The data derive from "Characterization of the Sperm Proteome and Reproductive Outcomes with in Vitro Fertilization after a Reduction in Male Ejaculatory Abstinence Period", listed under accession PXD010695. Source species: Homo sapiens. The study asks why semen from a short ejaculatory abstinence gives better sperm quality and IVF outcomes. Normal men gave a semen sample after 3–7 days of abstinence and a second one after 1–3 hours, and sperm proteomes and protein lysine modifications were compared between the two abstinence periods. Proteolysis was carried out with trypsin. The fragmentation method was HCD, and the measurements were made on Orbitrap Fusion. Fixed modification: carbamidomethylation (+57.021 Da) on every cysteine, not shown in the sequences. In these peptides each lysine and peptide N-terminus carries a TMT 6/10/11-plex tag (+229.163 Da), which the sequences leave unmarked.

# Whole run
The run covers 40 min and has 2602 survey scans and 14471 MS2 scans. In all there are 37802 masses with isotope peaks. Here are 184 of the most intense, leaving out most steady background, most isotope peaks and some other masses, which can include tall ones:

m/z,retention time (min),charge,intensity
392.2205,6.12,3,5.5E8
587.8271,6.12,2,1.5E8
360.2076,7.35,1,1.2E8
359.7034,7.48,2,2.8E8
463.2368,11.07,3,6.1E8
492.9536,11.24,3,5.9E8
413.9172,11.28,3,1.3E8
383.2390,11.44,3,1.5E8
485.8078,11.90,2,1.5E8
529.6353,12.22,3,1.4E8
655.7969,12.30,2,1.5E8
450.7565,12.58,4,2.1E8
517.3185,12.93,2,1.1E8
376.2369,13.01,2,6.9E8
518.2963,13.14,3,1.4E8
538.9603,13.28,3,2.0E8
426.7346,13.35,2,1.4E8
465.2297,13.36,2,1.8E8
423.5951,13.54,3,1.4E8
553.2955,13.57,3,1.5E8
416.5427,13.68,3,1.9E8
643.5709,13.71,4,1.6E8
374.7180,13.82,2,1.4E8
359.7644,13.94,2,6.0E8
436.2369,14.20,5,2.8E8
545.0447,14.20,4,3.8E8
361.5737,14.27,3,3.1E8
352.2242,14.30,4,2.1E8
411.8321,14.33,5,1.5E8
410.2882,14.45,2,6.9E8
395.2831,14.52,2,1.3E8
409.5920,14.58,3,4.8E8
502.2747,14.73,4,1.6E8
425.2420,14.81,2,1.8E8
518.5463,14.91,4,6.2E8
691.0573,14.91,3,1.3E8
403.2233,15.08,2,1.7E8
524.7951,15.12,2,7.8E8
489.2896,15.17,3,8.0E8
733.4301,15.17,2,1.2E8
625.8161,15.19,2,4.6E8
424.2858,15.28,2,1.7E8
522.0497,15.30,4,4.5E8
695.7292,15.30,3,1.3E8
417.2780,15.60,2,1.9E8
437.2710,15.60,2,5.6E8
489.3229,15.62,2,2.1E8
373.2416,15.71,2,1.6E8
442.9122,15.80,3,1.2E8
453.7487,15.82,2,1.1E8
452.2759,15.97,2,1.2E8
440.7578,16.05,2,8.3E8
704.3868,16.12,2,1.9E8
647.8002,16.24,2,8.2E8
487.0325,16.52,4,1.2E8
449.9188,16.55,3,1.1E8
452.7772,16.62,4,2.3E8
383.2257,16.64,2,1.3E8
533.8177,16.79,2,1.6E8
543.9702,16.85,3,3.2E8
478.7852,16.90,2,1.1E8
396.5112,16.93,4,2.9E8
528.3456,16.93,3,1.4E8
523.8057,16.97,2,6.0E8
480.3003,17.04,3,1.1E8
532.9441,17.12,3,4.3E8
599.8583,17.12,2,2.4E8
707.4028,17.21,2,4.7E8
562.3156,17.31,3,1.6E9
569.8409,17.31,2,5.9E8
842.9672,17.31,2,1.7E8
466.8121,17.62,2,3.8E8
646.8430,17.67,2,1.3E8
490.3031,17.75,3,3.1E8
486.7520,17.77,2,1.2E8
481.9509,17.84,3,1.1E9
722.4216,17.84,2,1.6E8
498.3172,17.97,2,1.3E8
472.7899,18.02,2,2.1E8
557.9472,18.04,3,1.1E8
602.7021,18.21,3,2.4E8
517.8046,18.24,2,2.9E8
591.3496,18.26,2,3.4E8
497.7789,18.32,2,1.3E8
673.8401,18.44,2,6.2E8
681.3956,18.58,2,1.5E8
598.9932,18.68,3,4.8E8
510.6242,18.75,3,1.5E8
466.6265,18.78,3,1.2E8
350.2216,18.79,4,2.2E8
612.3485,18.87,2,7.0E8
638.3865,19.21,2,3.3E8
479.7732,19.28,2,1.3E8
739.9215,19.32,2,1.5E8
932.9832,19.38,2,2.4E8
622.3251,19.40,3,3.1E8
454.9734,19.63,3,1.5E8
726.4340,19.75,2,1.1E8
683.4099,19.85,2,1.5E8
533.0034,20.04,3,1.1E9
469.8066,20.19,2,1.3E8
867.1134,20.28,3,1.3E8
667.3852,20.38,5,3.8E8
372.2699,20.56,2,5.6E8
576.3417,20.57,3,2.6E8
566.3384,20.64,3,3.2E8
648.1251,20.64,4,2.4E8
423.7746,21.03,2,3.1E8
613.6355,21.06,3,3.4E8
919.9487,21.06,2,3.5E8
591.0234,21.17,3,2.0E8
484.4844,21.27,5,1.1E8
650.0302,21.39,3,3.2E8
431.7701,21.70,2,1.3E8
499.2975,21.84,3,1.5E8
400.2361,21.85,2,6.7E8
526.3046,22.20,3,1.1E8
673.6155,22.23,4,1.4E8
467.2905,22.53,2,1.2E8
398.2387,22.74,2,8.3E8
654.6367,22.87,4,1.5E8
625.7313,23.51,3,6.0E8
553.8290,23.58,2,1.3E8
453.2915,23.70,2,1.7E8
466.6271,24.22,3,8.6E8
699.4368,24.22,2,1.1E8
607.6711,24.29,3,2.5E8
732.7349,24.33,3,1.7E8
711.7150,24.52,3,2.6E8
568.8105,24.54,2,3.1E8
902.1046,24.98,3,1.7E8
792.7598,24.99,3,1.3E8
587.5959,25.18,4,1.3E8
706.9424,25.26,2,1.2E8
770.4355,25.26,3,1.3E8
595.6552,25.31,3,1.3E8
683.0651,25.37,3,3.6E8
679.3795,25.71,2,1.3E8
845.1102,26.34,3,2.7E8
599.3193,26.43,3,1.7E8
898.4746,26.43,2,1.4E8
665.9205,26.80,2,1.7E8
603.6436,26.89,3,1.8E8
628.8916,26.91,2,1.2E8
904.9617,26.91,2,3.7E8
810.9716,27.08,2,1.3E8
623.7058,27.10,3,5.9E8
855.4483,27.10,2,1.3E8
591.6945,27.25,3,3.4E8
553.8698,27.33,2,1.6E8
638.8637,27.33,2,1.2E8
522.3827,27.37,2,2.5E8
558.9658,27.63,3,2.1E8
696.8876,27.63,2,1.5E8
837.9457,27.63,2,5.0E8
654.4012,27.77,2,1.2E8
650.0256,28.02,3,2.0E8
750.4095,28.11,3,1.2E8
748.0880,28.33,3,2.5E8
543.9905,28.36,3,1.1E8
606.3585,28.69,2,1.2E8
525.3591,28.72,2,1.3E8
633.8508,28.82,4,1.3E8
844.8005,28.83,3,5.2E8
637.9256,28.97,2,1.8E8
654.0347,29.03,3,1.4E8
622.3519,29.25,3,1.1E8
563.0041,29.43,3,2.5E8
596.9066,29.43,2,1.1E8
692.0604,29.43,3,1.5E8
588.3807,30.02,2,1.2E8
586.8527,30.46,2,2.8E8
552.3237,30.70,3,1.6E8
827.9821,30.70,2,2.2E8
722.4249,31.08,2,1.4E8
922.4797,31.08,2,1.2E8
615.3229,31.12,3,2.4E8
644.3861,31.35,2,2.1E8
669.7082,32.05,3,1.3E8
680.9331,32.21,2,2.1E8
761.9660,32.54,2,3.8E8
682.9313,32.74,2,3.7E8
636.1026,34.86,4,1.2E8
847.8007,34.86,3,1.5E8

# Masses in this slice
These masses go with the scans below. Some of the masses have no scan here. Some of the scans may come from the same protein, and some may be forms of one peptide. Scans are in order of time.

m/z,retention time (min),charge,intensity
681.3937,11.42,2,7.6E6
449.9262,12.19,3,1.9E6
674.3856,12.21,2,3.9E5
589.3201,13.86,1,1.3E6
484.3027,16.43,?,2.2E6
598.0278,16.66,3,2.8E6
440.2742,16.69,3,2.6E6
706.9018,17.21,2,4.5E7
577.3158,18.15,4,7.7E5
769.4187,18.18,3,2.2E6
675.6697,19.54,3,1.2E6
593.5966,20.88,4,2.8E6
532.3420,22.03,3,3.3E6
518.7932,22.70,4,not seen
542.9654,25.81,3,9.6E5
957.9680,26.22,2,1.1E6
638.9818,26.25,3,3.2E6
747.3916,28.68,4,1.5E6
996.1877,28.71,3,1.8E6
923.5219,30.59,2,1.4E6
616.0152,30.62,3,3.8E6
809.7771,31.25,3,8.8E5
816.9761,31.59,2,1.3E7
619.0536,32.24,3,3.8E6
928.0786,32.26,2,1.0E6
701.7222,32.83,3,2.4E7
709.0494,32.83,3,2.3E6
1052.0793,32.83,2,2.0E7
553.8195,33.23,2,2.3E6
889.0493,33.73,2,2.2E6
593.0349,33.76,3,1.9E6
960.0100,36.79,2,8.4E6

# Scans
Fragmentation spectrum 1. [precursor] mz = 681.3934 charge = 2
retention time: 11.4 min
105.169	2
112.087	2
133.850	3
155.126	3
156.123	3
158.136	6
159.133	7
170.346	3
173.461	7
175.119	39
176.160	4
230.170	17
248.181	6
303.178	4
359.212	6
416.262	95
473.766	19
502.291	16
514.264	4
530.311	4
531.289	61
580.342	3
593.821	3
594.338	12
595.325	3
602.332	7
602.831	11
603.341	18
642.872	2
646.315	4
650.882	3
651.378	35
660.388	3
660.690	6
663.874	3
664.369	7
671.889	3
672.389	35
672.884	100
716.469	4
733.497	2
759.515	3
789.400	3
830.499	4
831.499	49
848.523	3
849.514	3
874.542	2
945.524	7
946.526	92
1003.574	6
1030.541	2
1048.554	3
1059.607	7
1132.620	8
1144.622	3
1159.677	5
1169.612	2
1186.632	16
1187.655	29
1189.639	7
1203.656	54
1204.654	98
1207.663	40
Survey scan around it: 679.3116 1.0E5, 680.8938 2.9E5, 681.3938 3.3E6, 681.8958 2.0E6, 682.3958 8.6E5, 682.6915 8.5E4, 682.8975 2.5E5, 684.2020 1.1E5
Peptide: EKDDIQR
Probability: 0.95
Protein: Plastin-2 (LCP1, P13796) (or a close relative)
Identified fragments: imm. R-NH3 = 112.09, y1 = 175.12, tag ion = 230.17, y2 = 303.18, b1 = 359.21, y3 = 416.26, b4++ = 473.77, y6++ = 502.29, y4-NH3 = 514.26, b5++ = 530.31, y4 = 531.29, b6++ = 594.34, y5 = 646.32, prec-H2O++ = 672.39, prec-NH3++ = 672.88, b2 = 716.47, b3 = 831.50, b4 = 946.53, y6 = 1003.57, b5 = 1059.61

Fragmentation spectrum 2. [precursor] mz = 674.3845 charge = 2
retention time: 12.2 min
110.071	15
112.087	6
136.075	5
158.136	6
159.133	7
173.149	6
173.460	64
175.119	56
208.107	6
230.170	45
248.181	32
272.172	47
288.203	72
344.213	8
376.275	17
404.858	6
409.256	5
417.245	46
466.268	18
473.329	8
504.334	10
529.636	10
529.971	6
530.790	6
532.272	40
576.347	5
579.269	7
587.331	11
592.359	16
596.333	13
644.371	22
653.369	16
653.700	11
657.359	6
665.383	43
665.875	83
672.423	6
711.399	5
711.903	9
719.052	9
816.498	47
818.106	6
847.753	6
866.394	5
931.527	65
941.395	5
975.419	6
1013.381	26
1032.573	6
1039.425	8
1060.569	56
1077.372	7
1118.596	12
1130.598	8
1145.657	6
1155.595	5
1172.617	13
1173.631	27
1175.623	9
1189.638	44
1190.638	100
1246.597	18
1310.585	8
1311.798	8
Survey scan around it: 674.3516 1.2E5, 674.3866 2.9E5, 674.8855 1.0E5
Peptide: NKDDELR
Probability: 0.98
Protein: GDP-Man:Man(3)GlcNAc(2)-PP-Dol alpha-1,2-mannosyltransferase (ALG11, Q2TAA5)
Identified fragments: imm. R-NH3 = 112.09, y1 = 175.12, tag ion = 230.17, y2 = 288.20, b1 = 344.21, y3 = 417.25, b4++ = 466.27, b5++ = 530.79, y4 = 532.27, b6++ = 587.33, prec-H2O++ = 665.38, prec-NH3++ = 665.88, b3 = 816.50, b4 = 931.53, a5 = 1032.57, b5 = 1060.57

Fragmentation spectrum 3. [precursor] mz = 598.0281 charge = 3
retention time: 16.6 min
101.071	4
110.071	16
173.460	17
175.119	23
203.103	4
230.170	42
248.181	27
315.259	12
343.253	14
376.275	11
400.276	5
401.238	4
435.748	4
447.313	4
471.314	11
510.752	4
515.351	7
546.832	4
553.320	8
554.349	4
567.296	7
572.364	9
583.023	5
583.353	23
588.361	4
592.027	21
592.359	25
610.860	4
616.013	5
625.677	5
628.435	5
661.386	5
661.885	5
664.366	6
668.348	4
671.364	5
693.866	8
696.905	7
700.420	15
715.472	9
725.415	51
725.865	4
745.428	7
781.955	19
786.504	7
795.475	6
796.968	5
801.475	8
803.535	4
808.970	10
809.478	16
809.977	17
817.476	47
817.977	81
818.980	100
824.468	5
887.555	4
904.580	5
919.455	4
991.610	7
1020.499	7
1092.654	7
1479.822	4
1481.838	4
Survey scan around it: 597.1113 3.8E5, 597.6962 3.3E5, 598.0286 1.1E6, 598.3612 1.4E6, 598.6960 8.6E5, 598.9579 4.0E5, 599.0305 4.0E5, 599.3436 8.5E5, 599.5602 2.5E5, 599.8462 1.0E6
Peptide: IGATQTSTASLKR
Probability: 0.99
Protein: Spermatogenesis-associated protein 31H1 (SPATA31H1, Q68DN1)
Identified fragments: imm. Q = 101.07, y1 = 175.12, tag ion = 230.17, a1 = 315.26, b1 = 343.25, b2 = 400.28, b3 = 471.31, y2-NH3 = 515.35, y8++ = 546.83, b4-H2O = 554.35, b4 = 572.36, prec-H2O+++ = 592.03, prec-H2O+++ iso1 = 592.36, y9++ = 610.86, y3-NH3 = 628.44, y10++ = 661.39, y10++ iso1 = 661.89, y11++ = 696.91, b5 = 700.42, y4-NH3 = 715.47, y12++ = 725.42, y5-NH3 = 786.50, b6 = 801.48, y5 = 803.54, b12++ = 809.48, b12++ iso1 = 809.98, y6-NH3 = 887.56, y6 = 904.58, y7 = 991.61, y8 = 1092.65

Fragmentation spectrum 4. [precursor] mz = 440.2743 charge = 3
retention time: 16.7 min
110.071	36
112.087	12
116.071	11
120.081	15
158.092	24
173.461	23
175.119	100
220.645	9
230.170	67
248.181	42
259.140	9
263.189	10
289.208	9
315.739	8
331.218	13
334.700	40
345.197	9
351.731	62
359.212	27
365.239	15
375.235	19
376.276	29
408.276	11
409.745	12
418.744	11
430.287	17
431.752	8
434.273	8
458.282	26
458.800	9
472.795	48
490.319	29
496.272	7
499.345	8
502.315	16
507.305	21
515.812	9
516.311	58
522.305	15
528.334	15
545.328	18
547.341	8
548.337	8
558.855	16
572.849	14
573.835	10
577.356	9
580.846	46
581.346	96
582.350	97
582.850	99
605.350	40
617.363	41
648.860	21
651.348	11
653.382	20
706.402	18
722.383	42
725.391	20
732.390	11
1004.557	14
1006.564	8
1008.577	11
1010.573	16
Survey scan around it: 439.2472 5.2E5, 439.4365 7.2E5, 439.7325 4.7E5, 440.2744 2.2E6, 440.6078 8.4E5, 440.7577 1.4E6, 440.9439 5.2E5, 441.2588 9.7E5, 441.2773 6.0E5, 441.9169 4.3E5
Peptide: KDIESIR
Probability: 0.99
Protein: Aspartate--tRNA ligase, mitochondrial (DARS2, Q6PI48)
Identified fragments: imm. R-NH3 = 112.09, y1-NH3 = 158.09, y1 = 175.12, tag ion = 230.17, b2++ = 351.73, y3 = 375.24, b3++ = 408.28, prec-H2O+++ = 434.27, b4++ = 472.80, b5-H2O++ = 507.31, b5++ = 516.31, b6++ = 572.85, y5 = 617.36, y6 = 732.39

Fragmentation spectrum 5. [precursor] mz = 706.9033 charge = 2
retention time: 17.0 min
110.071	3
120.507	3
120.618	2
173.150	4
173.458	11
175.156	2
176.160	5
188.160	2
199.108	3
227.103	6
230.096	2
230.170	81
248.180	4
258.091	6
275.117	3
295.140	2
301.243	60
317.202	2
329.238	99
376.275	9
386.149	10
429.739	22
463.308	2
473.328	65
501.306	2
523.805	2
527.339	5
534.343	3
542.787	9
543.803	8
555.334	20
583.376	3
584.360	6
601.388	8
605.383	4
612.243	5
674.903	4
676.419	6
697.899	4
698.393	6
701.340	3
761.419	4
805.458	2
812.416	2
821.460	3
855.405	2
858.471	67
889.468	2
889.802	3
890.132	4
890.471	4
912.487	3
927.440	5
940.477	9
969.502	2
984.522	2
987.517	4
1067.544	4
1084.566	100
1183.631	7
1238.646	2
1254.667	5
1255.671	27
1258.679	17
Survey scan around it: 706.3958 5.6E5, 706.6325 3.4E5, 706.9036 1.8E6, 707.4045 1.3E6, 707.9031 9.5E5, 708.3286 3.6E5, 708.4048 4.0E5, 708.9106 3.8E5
Peptide: VPEPCQPK
Probability: 0.99
Protein: Cornifin-A (SPRR1A, P35321) (or a close relative)
Identified fragments: internal-PE-CO = 199.11, internal-PE = 227.10, internal-PC-CO = 230.10, tag ion = 230.17, internal-PC = 258.09, a1 = 301.24, b1 = 329.24, y1 = 376.28, internal-PCQ = 386.15, y5++ = 429.74, y2 = 473.33, a3 = 527.34, y7++ = 542.79, b3 = 555.33, y3-H2O = 583.38, y3-NH3 = 584.36, y3 = 601.39, internal-PEPCQ = 612.24, prec-H2O++ = 697.90, prec-NH3++ = 698.39, y4 = 761.42, b5 = 812.42, y5 = 858.47, a6 = 912.49, b6 = 940.48, y6-H2O = 969.50, y6 = 987.52, y7-NH3 = 1067.54, y7 = 1084.57

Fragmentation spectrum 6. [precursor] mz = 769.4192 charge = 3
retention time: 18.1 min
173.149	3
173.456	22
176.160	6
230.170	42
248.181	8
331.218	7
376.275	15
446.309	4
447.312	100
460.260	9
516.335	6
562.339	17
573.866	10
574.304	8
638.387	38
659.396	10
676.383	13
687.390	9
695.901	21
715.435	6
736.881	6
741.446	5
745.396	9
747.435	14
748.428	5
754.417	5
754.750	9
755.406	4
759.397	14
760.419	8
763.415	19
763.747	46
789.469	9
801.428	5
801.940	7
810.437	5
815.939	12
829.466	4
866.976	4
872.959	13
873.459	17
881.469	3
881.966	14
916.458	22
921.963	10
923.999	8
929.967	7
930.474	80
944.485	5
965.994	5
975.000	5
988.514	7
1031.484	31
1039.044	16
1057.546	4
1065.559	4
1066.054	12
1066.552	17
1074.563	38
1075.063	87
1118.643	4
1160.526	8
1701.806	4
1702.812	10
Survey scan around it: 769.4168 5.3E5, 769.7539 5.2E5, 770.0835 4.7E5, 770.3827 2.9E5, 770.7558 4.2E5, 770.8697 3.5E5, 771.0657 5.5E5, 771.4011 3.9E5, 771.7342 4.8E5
Peptide: TENLNDDEKLNN(deam)AK
Probability: 0.99
Protein: Plastin-2 (LCP1, P13796)
Identified fragments: tag ion = 230.17, b1 = 331.22, y1 = 376.28, y2 = 447.31, b2 = 460.26, y3 = 562.34, y6++ = 573.87, b3 = 574.30, y7++ = 638.39, a4 = 659.40, y4 = 676.38, b4 = 687.39, y8++ = 695.90, b9++ = 759.40, prec-H2O+++ = 763.42, prec-NH3+++ = 763.75, y5 = 789.47, b5 = 801.43, y10++ = 810.44, b10++ = 815.94, y11++ = 866.98, b11++ = 872.96, b11++ iso1 = 873.46, b6 = 916.46, b12-NH3++ = 921.96, y12++ = 924.00, b12++ = 930.47, b13++ = 965.99, y13++ = 988.51, b7 = 1031.48, b8 = 1160.53

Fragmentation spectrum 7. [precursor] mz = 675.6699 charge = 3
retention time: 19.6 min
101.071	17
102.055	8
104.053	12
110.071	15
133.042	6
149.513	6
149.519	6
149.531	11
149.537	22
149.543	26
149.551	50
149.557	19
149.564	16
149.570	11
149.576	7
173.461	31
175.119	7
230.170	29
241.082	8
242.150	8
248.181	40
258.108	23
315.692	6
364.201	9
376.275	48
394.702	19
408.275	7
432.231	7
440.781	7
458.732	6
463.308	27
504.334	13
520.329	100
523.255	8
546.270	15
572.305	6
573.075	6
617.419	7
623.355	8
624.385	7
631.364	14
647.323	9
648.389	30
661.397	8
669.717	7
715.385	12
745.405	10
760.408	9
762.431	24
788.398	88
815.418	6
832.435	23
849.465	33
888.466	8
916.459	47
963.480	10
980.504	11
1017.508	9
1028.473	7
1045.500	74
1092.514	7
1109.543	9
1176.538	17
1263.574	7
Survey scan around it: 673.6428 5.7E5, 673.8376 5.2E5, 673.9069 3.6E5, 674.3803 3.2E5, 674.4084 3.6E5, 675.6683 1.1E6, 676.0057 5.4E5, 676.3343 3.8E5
Peptide: SDNELQEMSNQGSK
Probability: 0.99
Protein: Clusterin (CLU, P10909)
Identified fragments: imm. Q = 101.07, imm. E = 102.06, imm. M = 104.05, tag ion = 230.17, internal-LQ = 242.15, internal-QE = 258.11, y4-H2O++ = 315.69, y1 = 376.28, b2 = 432.23, y2 = 463.31, y3 = 520.33, b3 = 546.27, y4-NH3 = 631.36, y4 = 648.39, y5-NH3 = 745.41, a5 = 760.41, y5 = 762.43, b5 = 788.40, y6-NH3 = 832.44, y6 = 849.47, a6 = 888.47, b6 = 916.46, y7-NH3 = 963.48, y7 = 980.50, a7 = 1017.51, b7-NH3 = 1028.47, b7 = 1045.50, y8-NH3 = 1092.51, y8 = 1109.54, b8 = 1176.54, b9 = 1263.57

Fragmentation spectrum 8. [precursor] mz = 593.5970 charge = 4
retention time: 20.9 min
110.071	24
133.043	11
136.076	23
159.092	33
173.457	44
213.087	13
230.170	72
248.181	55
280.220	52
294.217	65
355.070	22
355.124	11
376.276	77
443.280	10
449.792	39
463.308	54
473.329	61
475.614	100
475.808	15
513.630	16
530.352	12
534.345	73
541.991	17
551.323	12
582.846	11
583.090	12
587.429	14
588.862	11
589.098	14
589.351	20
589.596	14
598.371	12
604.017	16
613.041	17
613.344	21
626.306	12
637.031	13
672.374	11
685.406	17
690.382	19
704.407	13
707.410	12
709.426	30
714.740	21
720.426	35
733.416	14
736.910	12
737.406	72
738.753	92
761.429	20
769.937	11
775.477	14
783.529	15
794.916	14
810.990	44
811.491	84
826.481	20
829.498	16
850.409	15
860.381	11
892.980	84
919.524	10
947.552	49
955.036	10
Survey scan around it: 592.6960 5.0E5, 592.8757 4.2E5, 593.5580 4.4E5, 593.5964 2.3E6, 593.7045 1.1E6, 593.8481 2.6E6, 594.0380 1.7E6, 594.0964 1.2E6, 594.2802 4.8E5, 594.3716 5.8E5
Peptide: KPVDGTRPDNLWASK
Probability: 0.99
Protein: Spermatogenesis-associated protein 31H1 (SPATA31H1, Q68DN1)
Identified fragments: imm. W = 159.09, internal-PD = 213.09, tag ion = 230.17, b1++ = 294.22, y1 = 376.28, b4++ = 449.79, y2 = 463.31, b9+++ = 475.61, b10+++ = 513.63, y3 = 534.35, b11+++ = 551.32, b1 = 587.43, prec-H2O++++ = 589.10, prec-H2O++++ iso1 = 589.35, prec-H2O++++ iso2 = 589.60, b12+++ = 613.34, b13+++ = 637.03, b9-NH3++ = 704.41, y4 = 720.43, y11++ = 737.41, b10-NH3++ = 761.43, b10++ = 769.94, y12++ = 794.92, b11++ = 826.48, y14++ = 892.98, b12++ = 919.52, y6 = 947.55, b13++ = 955.04

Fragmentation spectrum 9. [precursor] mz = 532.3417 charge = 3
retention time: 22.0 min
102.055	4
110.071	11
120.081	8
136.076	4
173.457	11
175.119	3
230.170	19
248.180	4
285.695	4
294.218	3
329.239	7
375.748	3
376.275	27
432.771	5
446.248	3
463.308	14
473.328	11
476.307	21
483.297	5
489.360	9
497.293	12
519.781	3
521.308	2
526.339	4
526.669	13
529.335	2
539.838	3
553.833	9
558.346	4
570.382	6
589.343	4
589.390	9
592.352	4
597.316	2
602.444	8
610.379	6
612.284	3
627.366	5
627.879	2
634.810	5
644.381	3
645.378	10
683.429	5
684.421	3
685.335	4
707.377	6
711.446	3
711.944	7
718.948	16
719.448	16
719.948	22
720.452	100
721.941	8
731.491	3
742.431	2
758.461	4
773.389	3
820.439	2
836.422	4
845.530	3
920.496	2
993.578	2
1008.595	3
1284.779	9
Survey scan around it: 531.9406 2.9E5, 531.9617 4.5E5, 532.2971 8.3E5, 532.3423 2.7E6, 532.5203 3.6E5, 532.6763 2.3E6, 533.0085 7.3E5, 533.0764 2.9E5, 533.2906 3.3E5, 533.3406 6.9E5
Peptide: KYNELLK
Probability: 0.99
Protein: Clusterin (CLU, P10909)
Identified fragments: imm. E = 102.06, imm. Y = 136.08, tag ion = 230.17, b1++ = 294.22, b2++ = 375.75, y1 = 376.28, b3++ = 432.77, y2 = 489.36, b4++ = 497.29, prec-H2O+++ = 526.34, prec-NH3+++ = 526.67, b5++ = 553.83, y3 = 602.44, b6++ = 610.38, y4 = 731.49, y5 = 845.53, b4 = 993.58, y6 = 1008.60

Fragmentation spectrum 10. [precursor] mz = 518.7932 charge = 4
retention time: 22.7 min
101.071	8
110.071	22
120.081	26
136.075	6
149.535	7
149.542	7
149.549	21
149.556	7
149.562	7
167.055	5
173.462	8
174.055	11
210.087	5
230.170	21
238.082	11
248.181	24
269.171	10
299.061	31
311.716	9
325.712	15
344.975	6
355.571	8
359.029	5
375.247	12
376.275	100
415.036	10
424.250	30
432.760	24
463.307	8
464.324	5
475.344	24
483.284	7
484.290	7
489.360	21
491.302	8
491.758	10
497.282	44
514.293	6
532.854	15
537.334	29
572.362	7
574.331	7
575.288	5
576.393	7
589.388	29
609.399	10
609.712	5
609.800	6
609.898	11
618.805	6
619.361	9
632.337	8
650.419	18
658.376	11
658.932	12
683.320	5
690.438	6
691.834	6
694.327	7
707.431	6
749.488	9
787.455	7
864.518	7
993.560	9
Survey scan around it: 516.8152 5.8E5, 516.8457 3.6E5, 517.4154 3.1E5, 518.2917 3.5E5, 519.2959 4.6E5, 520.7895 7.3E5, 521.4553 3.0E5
Peptide: GHIIVDEFQNTNVK
Probability: 0.99
Protein: Glutathione reductase, mitochondrial (GSR, P00390)
Identified fragments: imm. Q = 101.07, imm. H = 110.07, imm. F = 120.08, tag ion = 230.17, b3++ = 269.17, b4++ = 325.71, b5++ = 375.25, y1 = 376.28, b2 = 424.25, b6++ = 432.76, y2 = 475.34, b7++ = 497.28, prec-H2O++++ = 514.29, b3 = 537.33, y3-NH3 = 572.36, y3 = 589.39, b4 = 650.42, y4 = 690.44, b5 = 749.49, y5-NH3 = 787.46, b6 = 864.52, b7 = 993.56

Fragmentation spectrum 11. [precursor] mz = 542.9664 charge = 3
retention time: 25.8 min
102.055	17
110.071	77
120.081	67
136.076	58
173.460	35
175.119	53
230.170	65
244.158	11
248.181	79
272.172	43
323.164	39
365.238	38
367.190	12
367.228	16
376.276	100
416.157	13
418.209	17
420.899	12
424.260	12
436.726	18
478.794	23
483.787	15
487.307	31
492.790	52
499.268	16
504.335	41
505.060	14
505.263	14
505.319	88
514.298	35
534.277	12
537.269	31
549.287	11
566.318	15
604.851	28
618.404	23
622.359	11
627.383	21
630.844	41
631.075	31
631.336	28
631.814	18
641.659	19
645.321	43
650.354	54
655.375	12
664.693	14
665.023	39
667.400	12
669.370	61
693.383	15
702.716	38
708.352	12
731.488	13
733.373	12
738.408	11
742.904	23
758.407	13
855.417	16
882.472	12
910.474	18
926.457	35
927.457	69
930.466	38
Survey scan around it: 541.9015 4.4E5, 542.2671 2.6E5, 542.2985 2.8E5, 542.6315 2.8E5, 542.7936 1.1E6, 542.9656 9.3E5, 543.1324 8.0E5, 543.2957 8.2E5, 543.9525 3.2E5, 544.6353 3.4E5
Peptide: HYDLNQLLEPR
Probability: 0.99
Protein: Nuclear pore complex protein Nup98-Nup96 (NUP98, P52948)
Identified fragments: imm. E = 102.06, imm. H = 110.07, imm. Y = 136.08, y1 = 175.12, tag ion = 230.17, y2 = 272.17, b3++ = 323.16, b1 = 367.23, b5++ = 436.73, y4 = 514.30, y5 = 627.38, b3 = 645.32, y6-NH3 = 738.41, b4 = 758.41, b5-NH3 = 855.42

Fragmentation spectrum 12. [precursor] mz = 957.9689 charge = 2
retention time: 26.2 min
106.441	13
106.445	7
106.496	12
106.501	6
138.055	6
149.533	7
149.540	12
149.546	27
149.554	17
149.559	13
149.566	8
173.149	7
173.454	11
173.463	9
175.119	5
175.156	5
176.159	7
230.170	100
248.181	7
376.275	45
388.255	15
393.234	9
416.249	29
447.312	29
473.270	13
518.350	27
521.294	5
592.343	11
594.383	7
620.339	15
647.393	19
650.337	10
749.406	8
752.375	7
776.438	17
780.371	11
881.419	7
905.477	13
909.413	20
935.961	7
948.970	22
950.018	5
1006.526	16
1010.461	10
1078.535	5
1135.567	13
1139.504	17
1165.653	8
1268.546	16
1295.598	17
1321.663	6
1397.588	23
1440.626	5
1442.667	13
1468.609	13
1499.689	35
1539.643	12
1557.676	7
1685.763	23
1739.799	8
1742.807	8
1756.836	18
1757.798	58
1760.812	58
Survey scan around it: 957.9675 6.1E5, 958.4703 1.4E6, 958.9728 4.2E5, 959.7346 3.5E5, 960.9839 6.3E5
Peptide: WGFCETEEEAAK
Probability: 0.99
Protein: Protein sel-1 homolog 1 (SEL1L, Q9UBV2)
Identified fragments: tag ion = 230.17, y1 = 376.28, a1 = 388.26, b1 = 416.25, y2 = 447.31, b2 = 473.27, y3 = 518.35, a3 = 592.34, b3 = 620.34, y4 = 647.39, a4 = 752.38, y5 = 776.44, b4 = 780.37, a5 = 881.42, y6 = 905.48, b5 = 909.41, prec-H2O++ = 948.97, y7 = 1006.53, b6 = 1010.46, y8 = 1135.57, b7 = 1139.50, b8 = 1268.55, y9 = 1295.60, b9 = 1397.59, y10 = 1442.67, y11 = 1499.69

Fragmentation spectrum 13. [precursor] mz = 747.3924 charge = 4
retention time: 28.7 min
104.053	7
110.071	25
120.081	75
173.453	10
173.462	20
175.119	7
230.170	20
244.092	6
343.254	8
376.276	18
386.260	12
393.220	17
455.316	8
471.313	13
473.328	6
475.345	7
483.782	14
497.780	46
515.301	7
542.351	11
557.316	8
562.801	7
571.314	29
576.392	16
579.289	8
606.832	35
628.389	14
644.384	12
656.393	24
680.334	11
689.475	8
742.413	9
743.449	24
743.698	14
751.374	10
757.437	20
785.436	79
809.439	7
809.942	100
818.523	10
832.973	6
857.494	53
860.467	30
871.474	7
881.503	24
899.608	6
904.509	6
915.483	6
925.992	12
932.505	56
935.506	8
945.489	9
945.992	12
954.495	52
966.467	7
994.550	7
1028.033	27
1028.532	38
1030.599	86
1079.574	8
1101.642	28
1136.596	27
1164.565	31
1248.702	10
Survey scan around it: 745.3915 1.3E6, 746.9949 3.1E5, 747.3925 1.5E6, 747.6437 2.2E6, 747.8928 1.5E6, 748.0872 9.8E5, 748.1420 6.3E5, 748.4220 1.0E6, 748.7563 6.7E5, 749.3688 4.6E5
Peptide: IQANEFFGMTPKPTSQATGFAER
Probability: 0.99
Protein: Spermatogenesis-associated protein 31H1 (SPATA31H1, Q68DN1)
Identified fragments: imm. M = 104.05, imm. F = 120.08, y1 = 175.12, tag ion = 230.17, internal-NE = 244.09, b1 = 343.25, internal-PK = 455.32, b2 = 471.31, b3 = 542.35, y5 = 579.29, b4 = 656.39, y6 = 680.33, y7 = 751.37, a5 = 757.44, b5 = 785.44, y13++ = 809.94, y14++ = 860.47, a6 = 904.51, b6-NH3 = 915.48, y15++ = 925.99, b6 = 932.51, y16-H2O++ = 945.49, y16-NH3++ = 945.99, y16++ = 954.50, y9 = 966.47, y17++ = 1028.03, y17++ iso1 = 1028.53, b7 = 1079.57, b8 = 1136.60, y11 = 1164.57
Apparently also in the isolation window: VSLDVNHFAPDELTVK [z=3] - y1 = 376.28, y2 = 475.35, y3 = 576.39, b4 = 644.38, y4 = 689.48, b5 = 743.45, y5 = 818.52, b6 = 857.49, b7 = 994.55, y7 = 1030.60, y8 = 1101.64, y9 = 1248.70

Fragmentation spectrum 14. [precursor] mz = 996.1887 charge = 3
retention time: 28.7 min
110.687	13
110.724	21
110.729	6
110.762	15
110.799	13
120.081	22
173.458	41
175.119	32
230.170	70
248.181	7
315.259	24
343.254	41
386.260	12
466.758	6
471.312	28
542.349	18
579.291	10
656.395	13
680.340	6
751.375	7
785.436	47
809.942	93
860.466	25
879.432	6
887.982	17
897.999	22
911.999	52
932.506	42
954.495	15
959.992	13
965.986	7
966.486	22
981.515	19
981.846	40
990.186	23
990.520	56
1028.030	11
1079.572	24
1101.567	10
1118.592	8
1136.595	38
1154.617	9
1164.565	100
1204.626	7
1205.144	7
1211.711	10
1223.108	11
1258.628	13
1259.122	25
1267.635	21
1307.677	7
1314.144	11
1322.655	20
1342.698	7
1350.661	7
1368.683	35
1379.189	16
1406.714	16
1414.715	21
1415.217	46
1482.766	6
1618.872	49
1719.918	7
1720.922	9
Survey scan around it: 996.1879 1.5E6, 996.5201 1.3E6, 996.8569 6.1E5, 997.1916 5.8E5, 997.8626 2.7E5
The same neutral mass as scan 13, at another charge and at about the same time. Shared peaks include scan 13's y5, y6, y7, y11, y13++, y14++, y16++ and y17++.
Peptide: IQANEFFGMTPKPTSQATGFAER
Probability: 0.99
Protein: Spermatogenesis-associated protein 31H1 (SPATA31H1, Q68DN1)
Identified fragments: imm. F = 120.08, y1 = 175.12, tag ion = 230.17, a1 = 315.26, b1 = 343.25, b2 = 471.31, b3 = 542.35, y5 = 579.29, b4 = 656.40, y6 = 680.34, y7 = 751.38, b5 = 785.44, y13++ = 809.94, y14++ = 860.47, y8 = 879.43, b12++ = 912.00, b6 = 932.51, y16++ = 954.50, prec-H2O+++ = 990.19, prec-NH3+++ = 990.52, y17++ = 1028.03, b7 = 1079.57, y18++ = 1101.57, b16++ = 1118.59, b8 = 1136.60, y11 = 1164.57, y20++ = 1223.11, y21++ = 1258.63, y21++ iso1 = 1259.12, b9 = 1267.64, y22-NH3++ = 1314.14, y22++ = 1322.66, b10-H2O = 1350.66, b10 = 1368.68, b22++ = 1406.71, y13 = 1618.87, y14 = 1719.92, y14 iso1 = 1720.92

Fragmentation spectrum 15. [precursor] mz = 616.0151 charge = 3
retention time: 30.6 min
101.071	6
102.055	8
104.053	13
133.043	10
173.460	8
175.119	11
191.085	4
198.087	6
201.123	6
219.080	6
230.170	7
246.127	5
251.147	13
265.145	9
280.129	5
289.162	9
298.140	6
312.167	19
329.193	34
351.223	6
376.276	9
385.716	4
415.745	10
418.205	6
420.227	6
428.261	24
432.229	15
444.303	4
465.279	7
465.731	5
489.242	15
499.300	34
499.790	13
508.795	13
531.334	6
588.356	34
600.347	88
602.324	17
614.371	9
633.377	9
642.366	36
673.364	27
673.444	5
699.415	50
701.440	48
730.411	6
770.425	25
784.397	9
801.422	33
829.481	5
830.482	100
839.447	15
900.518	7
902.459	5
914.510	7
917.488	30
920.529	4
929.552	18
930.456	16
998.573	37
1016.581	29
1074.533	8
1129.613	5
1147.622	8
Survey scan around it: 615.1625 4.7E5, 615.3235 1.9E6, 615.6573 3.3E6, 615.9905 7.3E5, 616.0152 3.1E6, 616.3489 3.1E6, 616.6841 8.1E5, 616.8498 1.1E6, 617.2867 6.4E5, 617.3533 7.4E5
Peptide: TLSGLEVSMVTAVPGR
Probability: 0.99
Protein: Glutathione reductase, mitochondrial (GSR, P00390)
Identified fragments: imm. E = 102.06, imm. M = 104.05, y1 = 175.12, internal-SM-CO = 191.09, internal-LS = 201.12, internal-SM = 219.08, tag ion = 230.17, y3-NH3 = 312.17, y3 = 329.19, y4 = 428.26, b2 = 444.30, y5 = 499.30, b3 = 531.33, b4 = 588.36, y6 = 600.35, a5 = 673.44, y7 = 699.42, b5 = 701.44, b6 = 830.48, y9 = 917.49, b7 = 929.55, b8-H2O = 998.57, b8 = 1016.58, b9-H2O = 1129.61, b9 = 1147.62
Apparently also in the isolation window: DSPIQCIQAIAENR [z=3] - y2 = 289.16, y3 = 418.21, b2 = 432.23, y4 = 489.24, y5 = 602.32, b4 = 642.37, y6 = 673.36, b5 = 770.43, y7 = 801.42, y8 = 914.51, b6 = 930.46, y9 = 1074.53

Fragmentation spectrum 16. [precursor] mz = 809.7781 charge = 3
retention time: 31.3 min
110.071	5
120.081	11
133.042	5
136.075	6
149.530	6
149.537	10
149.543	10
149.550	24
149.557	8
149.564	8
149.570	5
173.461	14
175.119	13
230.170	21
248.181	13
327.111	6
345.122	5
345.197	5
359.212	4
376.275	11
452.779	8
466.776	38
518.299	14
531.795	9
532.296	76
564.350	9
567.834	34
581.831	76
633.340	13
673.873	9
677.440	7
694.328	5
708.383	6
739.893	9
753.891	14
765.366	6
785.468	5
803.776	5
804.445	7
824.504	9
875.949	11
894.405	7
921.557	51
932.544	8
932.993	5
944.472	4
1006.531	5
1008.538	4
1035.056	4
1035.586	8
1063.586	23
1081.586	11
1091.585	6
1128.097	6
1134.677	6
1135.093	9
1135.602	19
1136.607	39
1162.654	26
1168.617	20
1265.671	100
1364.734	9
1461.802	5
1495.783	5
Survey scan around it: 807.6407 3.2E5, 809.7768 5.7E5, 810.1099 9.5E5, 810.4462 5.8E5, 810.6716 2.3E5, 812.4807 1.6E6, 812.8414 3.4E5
Peptide: EKSEMVPSCPFIYIIR
Probability: 0.99
Protein: Nuclear pore complex protein Nup85 (NUP85, Q9BW27)
Identified fragments: imm. F = 120.08, imm. C(cam) = 133.04, imm. Y = 136.08, y1 = 175.12, tag ion = 230.17, internal-PSC-H2O = 327.11, internal-PSC = 345.12, b1 = 359.21, b4++ = 466.78, b5++ = 532.30, y4 = 564.35, b6++ = 581.83, y10++ = 633.34, b8++ = 673.87, y5 = 677.44, b9++ = 753.89, prec-H2O+++ = 803.78, y6 = 824.50, b11++ = 875.95, y7 = 921.56, b4 = 932.54, y15++ = 1035.06, a5 = 1035.59, b5 = 1063.59, y8 = 1081.59, b6 = 1162.65, y9 = 1168.62, y10 = 1265.67, y11 = 1364.73, y12 = 1495.78

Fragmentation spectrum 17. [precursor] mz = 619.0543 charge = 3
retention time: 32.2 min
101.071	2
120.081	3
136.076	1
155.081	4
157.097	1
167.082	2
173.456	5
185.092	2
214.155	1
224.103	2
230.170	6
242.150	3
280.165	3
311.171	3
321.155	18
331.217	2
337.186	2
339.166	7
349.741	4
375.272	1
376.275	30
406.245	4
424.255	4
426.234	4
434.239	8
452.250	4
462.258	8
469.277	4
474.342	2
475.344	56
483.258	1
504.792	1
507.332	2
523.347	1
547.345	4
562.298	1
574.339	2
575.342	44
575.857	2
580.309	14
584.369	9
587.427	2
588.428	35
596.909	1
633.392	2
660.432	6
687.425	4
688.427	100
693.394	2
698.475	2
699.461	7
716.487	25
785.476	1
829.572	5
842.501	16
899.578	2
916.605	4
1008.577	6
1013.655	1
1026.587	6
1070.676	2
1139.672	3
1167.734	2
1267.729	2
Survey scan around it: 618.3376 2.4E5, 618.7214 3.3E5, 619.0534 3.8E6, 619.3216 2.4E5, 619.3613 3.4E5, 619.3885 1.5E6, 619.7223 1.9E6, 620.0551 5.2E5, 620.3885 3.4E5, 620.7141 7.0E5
Peptide: TMLIPGPSLQIVK
Probability: 0.99
Protein: Spermatogenesis-associated protein 31H1 (SPATA31H1, Q68DN1)
Identified fragments: imm. Q = 101.07, internal-PG = 155.08, internal-PS-CO = 157.10, internal-PS-H2O = 167.08, internal-PS = 185.09, internal-LQ-CO = 214.16, tag ion = 230.17, internal-LQ = 242.15, b1 = 331.22, internal-PGPS = 339.17, y1 = 376.28, internal-PSLQ = 426.23, internal-PGPSL = 452.25, b2 = 462.26, y2 = 475.34, y7++ = 507.33, a3 = 547.35, b3 = 575.34, y9-NH3++ = 575.86, internal-PGPSLQ = 580.31, y9++ = 584.37, y3 = 588.43, a4 = 660.43, b4 = 688.43, y4-H2O = 698.48, y4-NH3 = 699.46, y4 = 716.49, b5 = 785.48, y5 = 829.57, b6 = 842.50, y6-NH3 = 899.58, y6 = 916.61, b8-H2O = 1008.58, y7 = 1013.66, b8 = 1026.59, y8 = 1070.68, b9 = 1139.67, y9 = 1167.73, b10 = 1267.73

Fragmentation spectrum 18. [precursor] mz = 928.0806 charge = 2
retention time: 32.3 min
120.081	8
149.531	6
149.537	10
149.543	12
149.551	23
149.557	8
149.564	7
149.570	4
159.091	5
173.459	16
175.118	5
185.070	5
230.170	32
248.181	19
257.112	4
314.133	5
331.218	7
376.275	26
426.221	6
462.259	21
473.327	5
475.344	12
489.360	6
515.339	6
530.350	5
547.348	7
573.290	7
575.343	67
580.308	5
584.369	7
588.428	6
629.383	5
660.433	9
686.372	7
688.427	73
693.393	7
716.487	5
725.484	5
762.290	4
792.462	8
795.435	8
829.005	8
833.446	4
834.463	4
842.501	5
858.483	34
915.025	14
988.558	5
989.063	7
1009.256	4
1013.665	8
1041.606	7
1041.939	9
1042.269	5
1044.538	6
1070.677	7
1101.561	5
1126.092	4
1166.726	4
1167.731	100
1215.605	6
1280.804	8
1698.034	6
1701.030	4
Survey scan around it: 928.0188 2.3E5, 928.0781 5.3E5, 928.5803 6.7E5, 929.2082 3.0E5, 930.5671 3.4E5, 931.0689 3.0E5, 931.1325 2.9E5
The same neutral mass as scan 17, at another charge and at about the same time. Shared peaks include that scan's y1, y2, y3, y4, y7, y8, y9 and y9++.
Peptide: TMLIPGPSLQIVK
Probability: 0.99
Protein: Spermatogenesis-associated protein 31H1 (SPATA31H1, Q68DN1)
Identified fragments: tag ion = 230.17, b1 = 331.22, y1 = 376.28, b2 = 462.26, y2 = 475.34, a3 = 547.35, b3 = 575.34, internal-PGPSLQ = 580.31, y9++ = 584.37, y3 = 588.43, a4 = 660.43, b4 = 688.43, y4 = 716.49, b6 = 842.50, y7 = 1013.67, y8 = 1070.68, y9 = 1167.73, y10 = 1280.80

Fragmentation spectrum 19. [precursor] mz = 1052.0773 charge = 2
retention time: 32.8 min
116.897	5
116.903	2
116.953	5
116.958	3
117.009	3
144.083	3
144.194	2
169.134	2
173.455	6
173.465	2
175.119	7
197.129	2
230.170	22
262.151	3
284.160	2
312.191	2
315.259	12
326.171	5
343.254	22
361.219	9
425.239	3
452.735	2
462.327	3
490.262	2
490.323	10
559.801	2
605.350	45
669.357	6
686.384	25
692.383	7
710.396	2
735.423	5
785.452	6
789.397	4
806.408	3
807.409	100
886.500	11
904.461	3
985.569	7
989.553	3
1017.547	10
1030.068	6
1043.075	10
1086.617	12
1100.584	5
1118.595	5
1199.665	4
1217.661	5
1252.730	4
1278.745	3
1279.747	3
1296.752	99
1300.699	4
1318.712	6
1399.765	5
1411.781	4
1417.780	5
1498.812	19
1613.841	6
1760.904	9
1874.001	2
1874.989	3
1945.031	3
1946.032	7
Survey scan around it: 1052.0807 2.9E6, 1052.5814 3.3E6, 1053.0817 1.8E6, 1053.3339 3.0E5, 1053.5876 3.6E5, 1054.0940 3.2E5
Peptide: LFDSDPITVTVPVEVSR
Probability: 0.99
Protein: Clusterin (CLU, P10909)
Identified fragments: internal-VP-CO = 169.13, y1 = 175.12, internal-VP = 197.13, tag ion = 230.17, y2 = 262.15, internal-PIT = 312.19, a1 = 315.26, internal-DPI = 326.17, b1 = 343.25, y3 = 361.22, internal-VPVE = 425.24, a2 = 462.33, y4 = 490.26, b2 = 490.32, b3 = 605.35, y6-NH3 = 669.36, y6 = 686.38, b4 = 692.38, y7 = 785.45, b5-H2O = 789.40, b5 = 807.41, y8 = 886.50, b6 = 904.46, y9 = 985.57, a7 = 989.55, b7 = 1017.55, prec-H2O++ = 1043.08, y10 = 1086.62, b8-H2O = 1100.58, b8 = 1118.60, b9 = 1217.66, y12-H2O = 1278.75, y12-H2O iso1 = 1279.75, y12 = 1296.75, b10-H2O = 1300.70, b10 = 1318.71, b11-H2O = 1399.77, y13 = 1411.78, b11 = 1417.78, y14 = 1498.81, y15 = 1613.84, y16 = 1760.90

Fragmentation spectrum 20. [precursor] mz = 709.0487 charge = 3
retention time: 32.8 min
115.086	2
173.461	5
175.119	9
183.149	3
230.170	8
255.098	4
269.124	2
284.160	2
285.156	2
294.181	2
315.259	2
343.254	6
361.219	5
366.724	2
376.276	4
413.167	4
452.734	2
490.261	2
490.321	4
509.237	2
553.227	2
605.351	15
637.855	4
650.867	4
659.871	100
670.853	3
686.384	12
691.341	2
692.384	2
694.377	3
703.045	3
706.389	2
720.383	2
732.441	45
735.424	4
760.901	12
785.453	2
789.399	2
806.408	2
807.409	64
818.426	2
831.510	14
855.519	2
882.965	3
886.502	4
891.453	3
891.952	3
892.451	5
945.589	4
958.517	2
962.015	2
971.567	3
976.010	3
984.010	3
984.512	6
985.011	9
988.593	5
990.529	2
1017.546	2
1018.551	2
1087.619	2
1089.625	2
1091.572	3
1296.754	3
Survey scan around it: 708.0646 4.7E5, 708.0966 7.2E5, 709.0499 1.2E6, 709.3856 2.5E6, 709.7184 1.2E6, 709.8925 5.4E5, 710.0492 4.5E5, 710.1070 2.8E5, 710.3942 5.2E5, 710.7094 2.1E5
Peptide: not identified

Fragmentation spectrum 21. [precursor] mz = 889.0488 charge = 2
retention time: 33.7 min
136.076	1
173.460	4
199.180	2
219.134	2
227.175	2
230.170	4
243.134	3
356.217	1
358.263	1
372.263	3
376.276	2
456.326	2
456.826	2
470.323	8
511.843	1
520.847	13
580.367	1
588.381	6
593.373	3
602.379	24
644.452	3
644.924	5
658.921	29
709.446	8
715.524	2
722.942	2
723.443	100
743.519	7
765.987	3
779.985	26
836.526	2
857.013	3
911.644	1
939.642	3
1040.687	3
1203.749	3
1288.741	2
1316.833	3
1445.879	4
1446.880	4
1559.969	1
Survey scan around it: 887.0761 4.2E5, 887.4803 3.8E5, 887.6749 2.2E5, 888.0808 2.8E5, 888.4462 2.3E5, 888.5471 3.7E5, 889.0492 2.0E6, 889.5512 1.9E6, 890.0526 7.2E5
Peptide: GKVPVTYLELLS
Probability: 0.99
Protein: Endophilin-B2 (SH3GLB2, Q9NR46)
Identified fragments: imm. Y = 136.08, internal-LL-CO = 199.18, y2 = 219.13, internal-LL = 227.18, tag ion = 230.17, internal-LE = 243.13, internal-LEL = 356.22, b6-H2O++ = 511.84, b6++ = 520.85, b7-H2O++ = 593.37, b7++ = 602.38, b2 = 644.45, b8++ = 658.92, a3 = 715.52, b9++ = 723.44, b3 = 743.52, b10++ = 779.99, b11++ = 836.53, a5 = 911.64, b5 = 939.64, b6 = 1040.69, b7 = 1203.75, b8 = 1316.83, b9 = 1445.88, b9 iso1 = 1446.88

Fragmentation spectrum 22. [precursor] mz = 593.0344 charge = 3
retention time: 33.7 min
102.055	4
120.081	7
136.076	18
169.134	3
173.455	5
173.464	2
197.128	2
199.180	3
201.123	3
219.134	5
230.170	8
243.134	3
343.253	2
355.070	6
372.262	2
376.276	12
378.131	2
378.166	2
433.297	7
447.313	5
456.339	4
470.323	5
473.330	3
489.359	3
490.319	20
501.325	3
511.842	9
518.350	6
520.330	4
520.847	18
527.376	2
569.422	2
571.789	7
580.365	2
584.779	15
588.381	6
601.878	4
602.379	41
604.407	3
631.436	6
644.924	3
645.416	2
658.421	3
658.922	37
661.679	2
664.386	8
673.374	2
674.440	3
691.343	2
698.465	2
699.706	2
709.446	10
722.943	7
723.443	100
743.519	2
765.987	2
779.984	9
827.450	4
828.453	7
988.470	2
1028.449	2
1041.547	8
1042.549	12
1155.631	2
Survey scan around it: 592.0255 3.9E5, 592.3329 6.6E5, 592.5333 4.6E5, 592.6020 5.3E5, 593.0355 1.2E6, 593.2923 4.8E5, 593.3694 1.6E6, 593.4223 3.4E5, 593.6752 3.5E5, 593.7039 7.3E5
Same neutral mass as scan 21, at another charge and at about the same time. The peaks in common include scan 21's b3, b6++, b7++, b8++, b9++, b10++ and y2.
Peptide: GKVPVTYLELLS
Probability: 0.99
Protein: Endophilin-B2 (SH3GLB2, Q9NR46)
Identified fragments: imm. E = 102.06, imm. Y = 136.08, internal-VP-CO = 169.13, internal-VP = 197.13, y2-H2O = 201.12, y2 = 219.13, tag ion = 230.17, internal-LE = 243.13, b3++ = 372.26, b5++ = 470.32, b6-H2O++ = 511.84, b6++ = 520.85, b7++ = 602.38, b8++ = 658.92, b9++ = 723.44, b3 = 743.52, b10++ = 779.98

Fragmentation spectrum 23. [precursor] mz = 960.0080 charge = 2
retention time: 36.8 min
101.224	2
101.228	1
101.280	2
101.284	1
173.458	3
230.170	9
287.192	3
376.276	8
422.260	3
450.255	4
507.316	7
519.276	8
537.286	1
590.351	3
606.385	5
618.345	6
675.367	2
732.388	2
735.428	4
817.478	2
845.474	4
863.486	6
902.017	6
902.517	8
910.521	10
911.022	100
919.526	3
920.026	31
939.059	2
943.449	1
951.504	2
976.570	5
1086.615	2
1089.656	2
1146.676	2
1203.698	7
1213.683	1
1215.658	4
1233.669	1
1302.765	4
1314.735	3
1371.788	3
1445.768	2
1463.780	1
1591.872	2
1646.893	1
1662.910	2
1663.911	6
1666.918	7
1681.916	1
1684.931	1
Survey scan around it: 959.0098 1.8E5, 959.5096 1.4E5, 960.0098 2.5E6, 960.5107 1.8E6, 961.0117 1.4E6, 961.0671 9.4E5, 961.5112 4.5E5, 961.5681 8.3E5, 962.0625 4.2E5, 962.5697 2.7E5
Peptide: no peptide assigned

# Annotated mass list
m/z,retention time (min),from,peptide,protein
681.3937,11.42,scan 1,EKDDIQR,LCP1 (or a close relative)
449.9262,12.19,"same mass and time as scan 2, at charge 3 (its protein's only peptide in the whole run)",NKDDELR,ALG11 (rests on one peptide)
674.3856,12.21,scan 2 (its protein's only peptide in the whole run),NKDDELR,ALG11 (rests on one peptide)
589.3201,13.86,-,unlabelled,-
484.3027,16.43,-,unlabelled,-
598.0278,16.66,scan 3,IGATQTSTASLKR,SPATA31H1
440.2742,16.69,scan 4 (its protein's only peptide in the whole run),KDIESIR,DARS2 (rests on one peptide)
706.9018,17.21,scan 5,VPEPCQPK,SPRR1A (or a close relative)
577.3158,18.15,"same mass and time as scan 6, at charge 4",TENLNDDEKLNN(deam)AK,LCP1
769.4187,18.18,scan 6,TENLNDDEKLNN(deam)AK,LCP1
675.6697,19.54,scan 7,SDNELQEMSNQGSK,CLU
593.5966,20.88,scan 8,KPVDGTRPDNLWASK,SPATA31H1
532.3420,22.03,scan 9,KYNELLK,CLU
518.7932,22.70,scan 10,GHIIVDEFQNTNVK,GSR
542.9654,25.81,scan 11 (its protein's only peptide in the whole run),HYDLNQLLEPR,NUP98 (rests on one peptide)
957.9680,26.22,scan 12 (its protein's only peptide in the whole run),WGFCETEEEAAK,SEL1L (rests on one peptide)
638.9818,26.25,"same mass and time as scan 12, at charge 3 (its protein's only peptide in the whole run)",WGFCETEEEAAK,SEL1L (rests on one peptide)
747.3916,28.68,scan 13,IQANEFFGMTPKPTSQATGFAER,SPATA31H1
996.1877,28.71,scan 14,IQANEFFGMTPKPTSQATGFAER,SPATA31H1
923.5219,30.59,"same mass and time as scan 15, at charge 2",TLSGLEVSMVTAVPGR,GSR
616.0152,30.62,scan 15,TLSGLEVSMVTAVPGR,GSR
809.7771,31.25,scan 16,EKSEMVPSCPFIYIIR,NUP85
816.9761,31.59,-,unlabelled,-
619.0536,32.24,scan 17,TMLIPGPSLQIVK,SPATA31H1
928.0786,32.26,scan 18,TMLIPGPSLQIVK,SPATA31H1
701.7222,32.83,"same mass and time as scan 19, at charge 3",LFDSDPITVTVPVEVSR,CLU
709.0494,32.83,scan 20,unlabelled,-
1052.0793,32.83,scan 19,LFDSDPITVTVPVEVSR,CLU
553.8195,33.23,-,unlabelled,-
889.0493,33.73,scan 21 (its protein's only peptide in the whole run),GKVPVTYLELLS,SH3GLB2 (rests on one peptide)
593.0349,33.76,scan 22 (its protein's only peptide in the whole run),GKVPVTYLELLS,SH3GLB2 (rests on one peptide)
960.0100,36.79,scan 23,unlabelled,-

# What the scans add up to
- Scans 1 and 6: 2 peptides of Plastin-2 (LCP1, P13796). These scans cover residues 327-333 and 571-584 of its 627 residues. 1 of the peptides could also come from a close relative.
- Scans 3, 8, 13, 14, 17 and 18: 4 peptides of Spermatogenesis-associated protein 31H1 (SPATA31H1, Q68DN1). These scans cover residues 285-307, 590-602, 1327-1339 and 1374-1388 of its 1984 residues.
- Scans 7, 9 and 19: 3 peptides of Clusterin (CLU, P10909). These scans cover residues 27-40, 340-346 and 409-425 of its 449 residues.
- Scans 10 and 15: 2 peptides of Glutathione reductase, mitochondrial (GSR, P00390). These scans cover residues 301-316 and 355-368 of its 522 residues.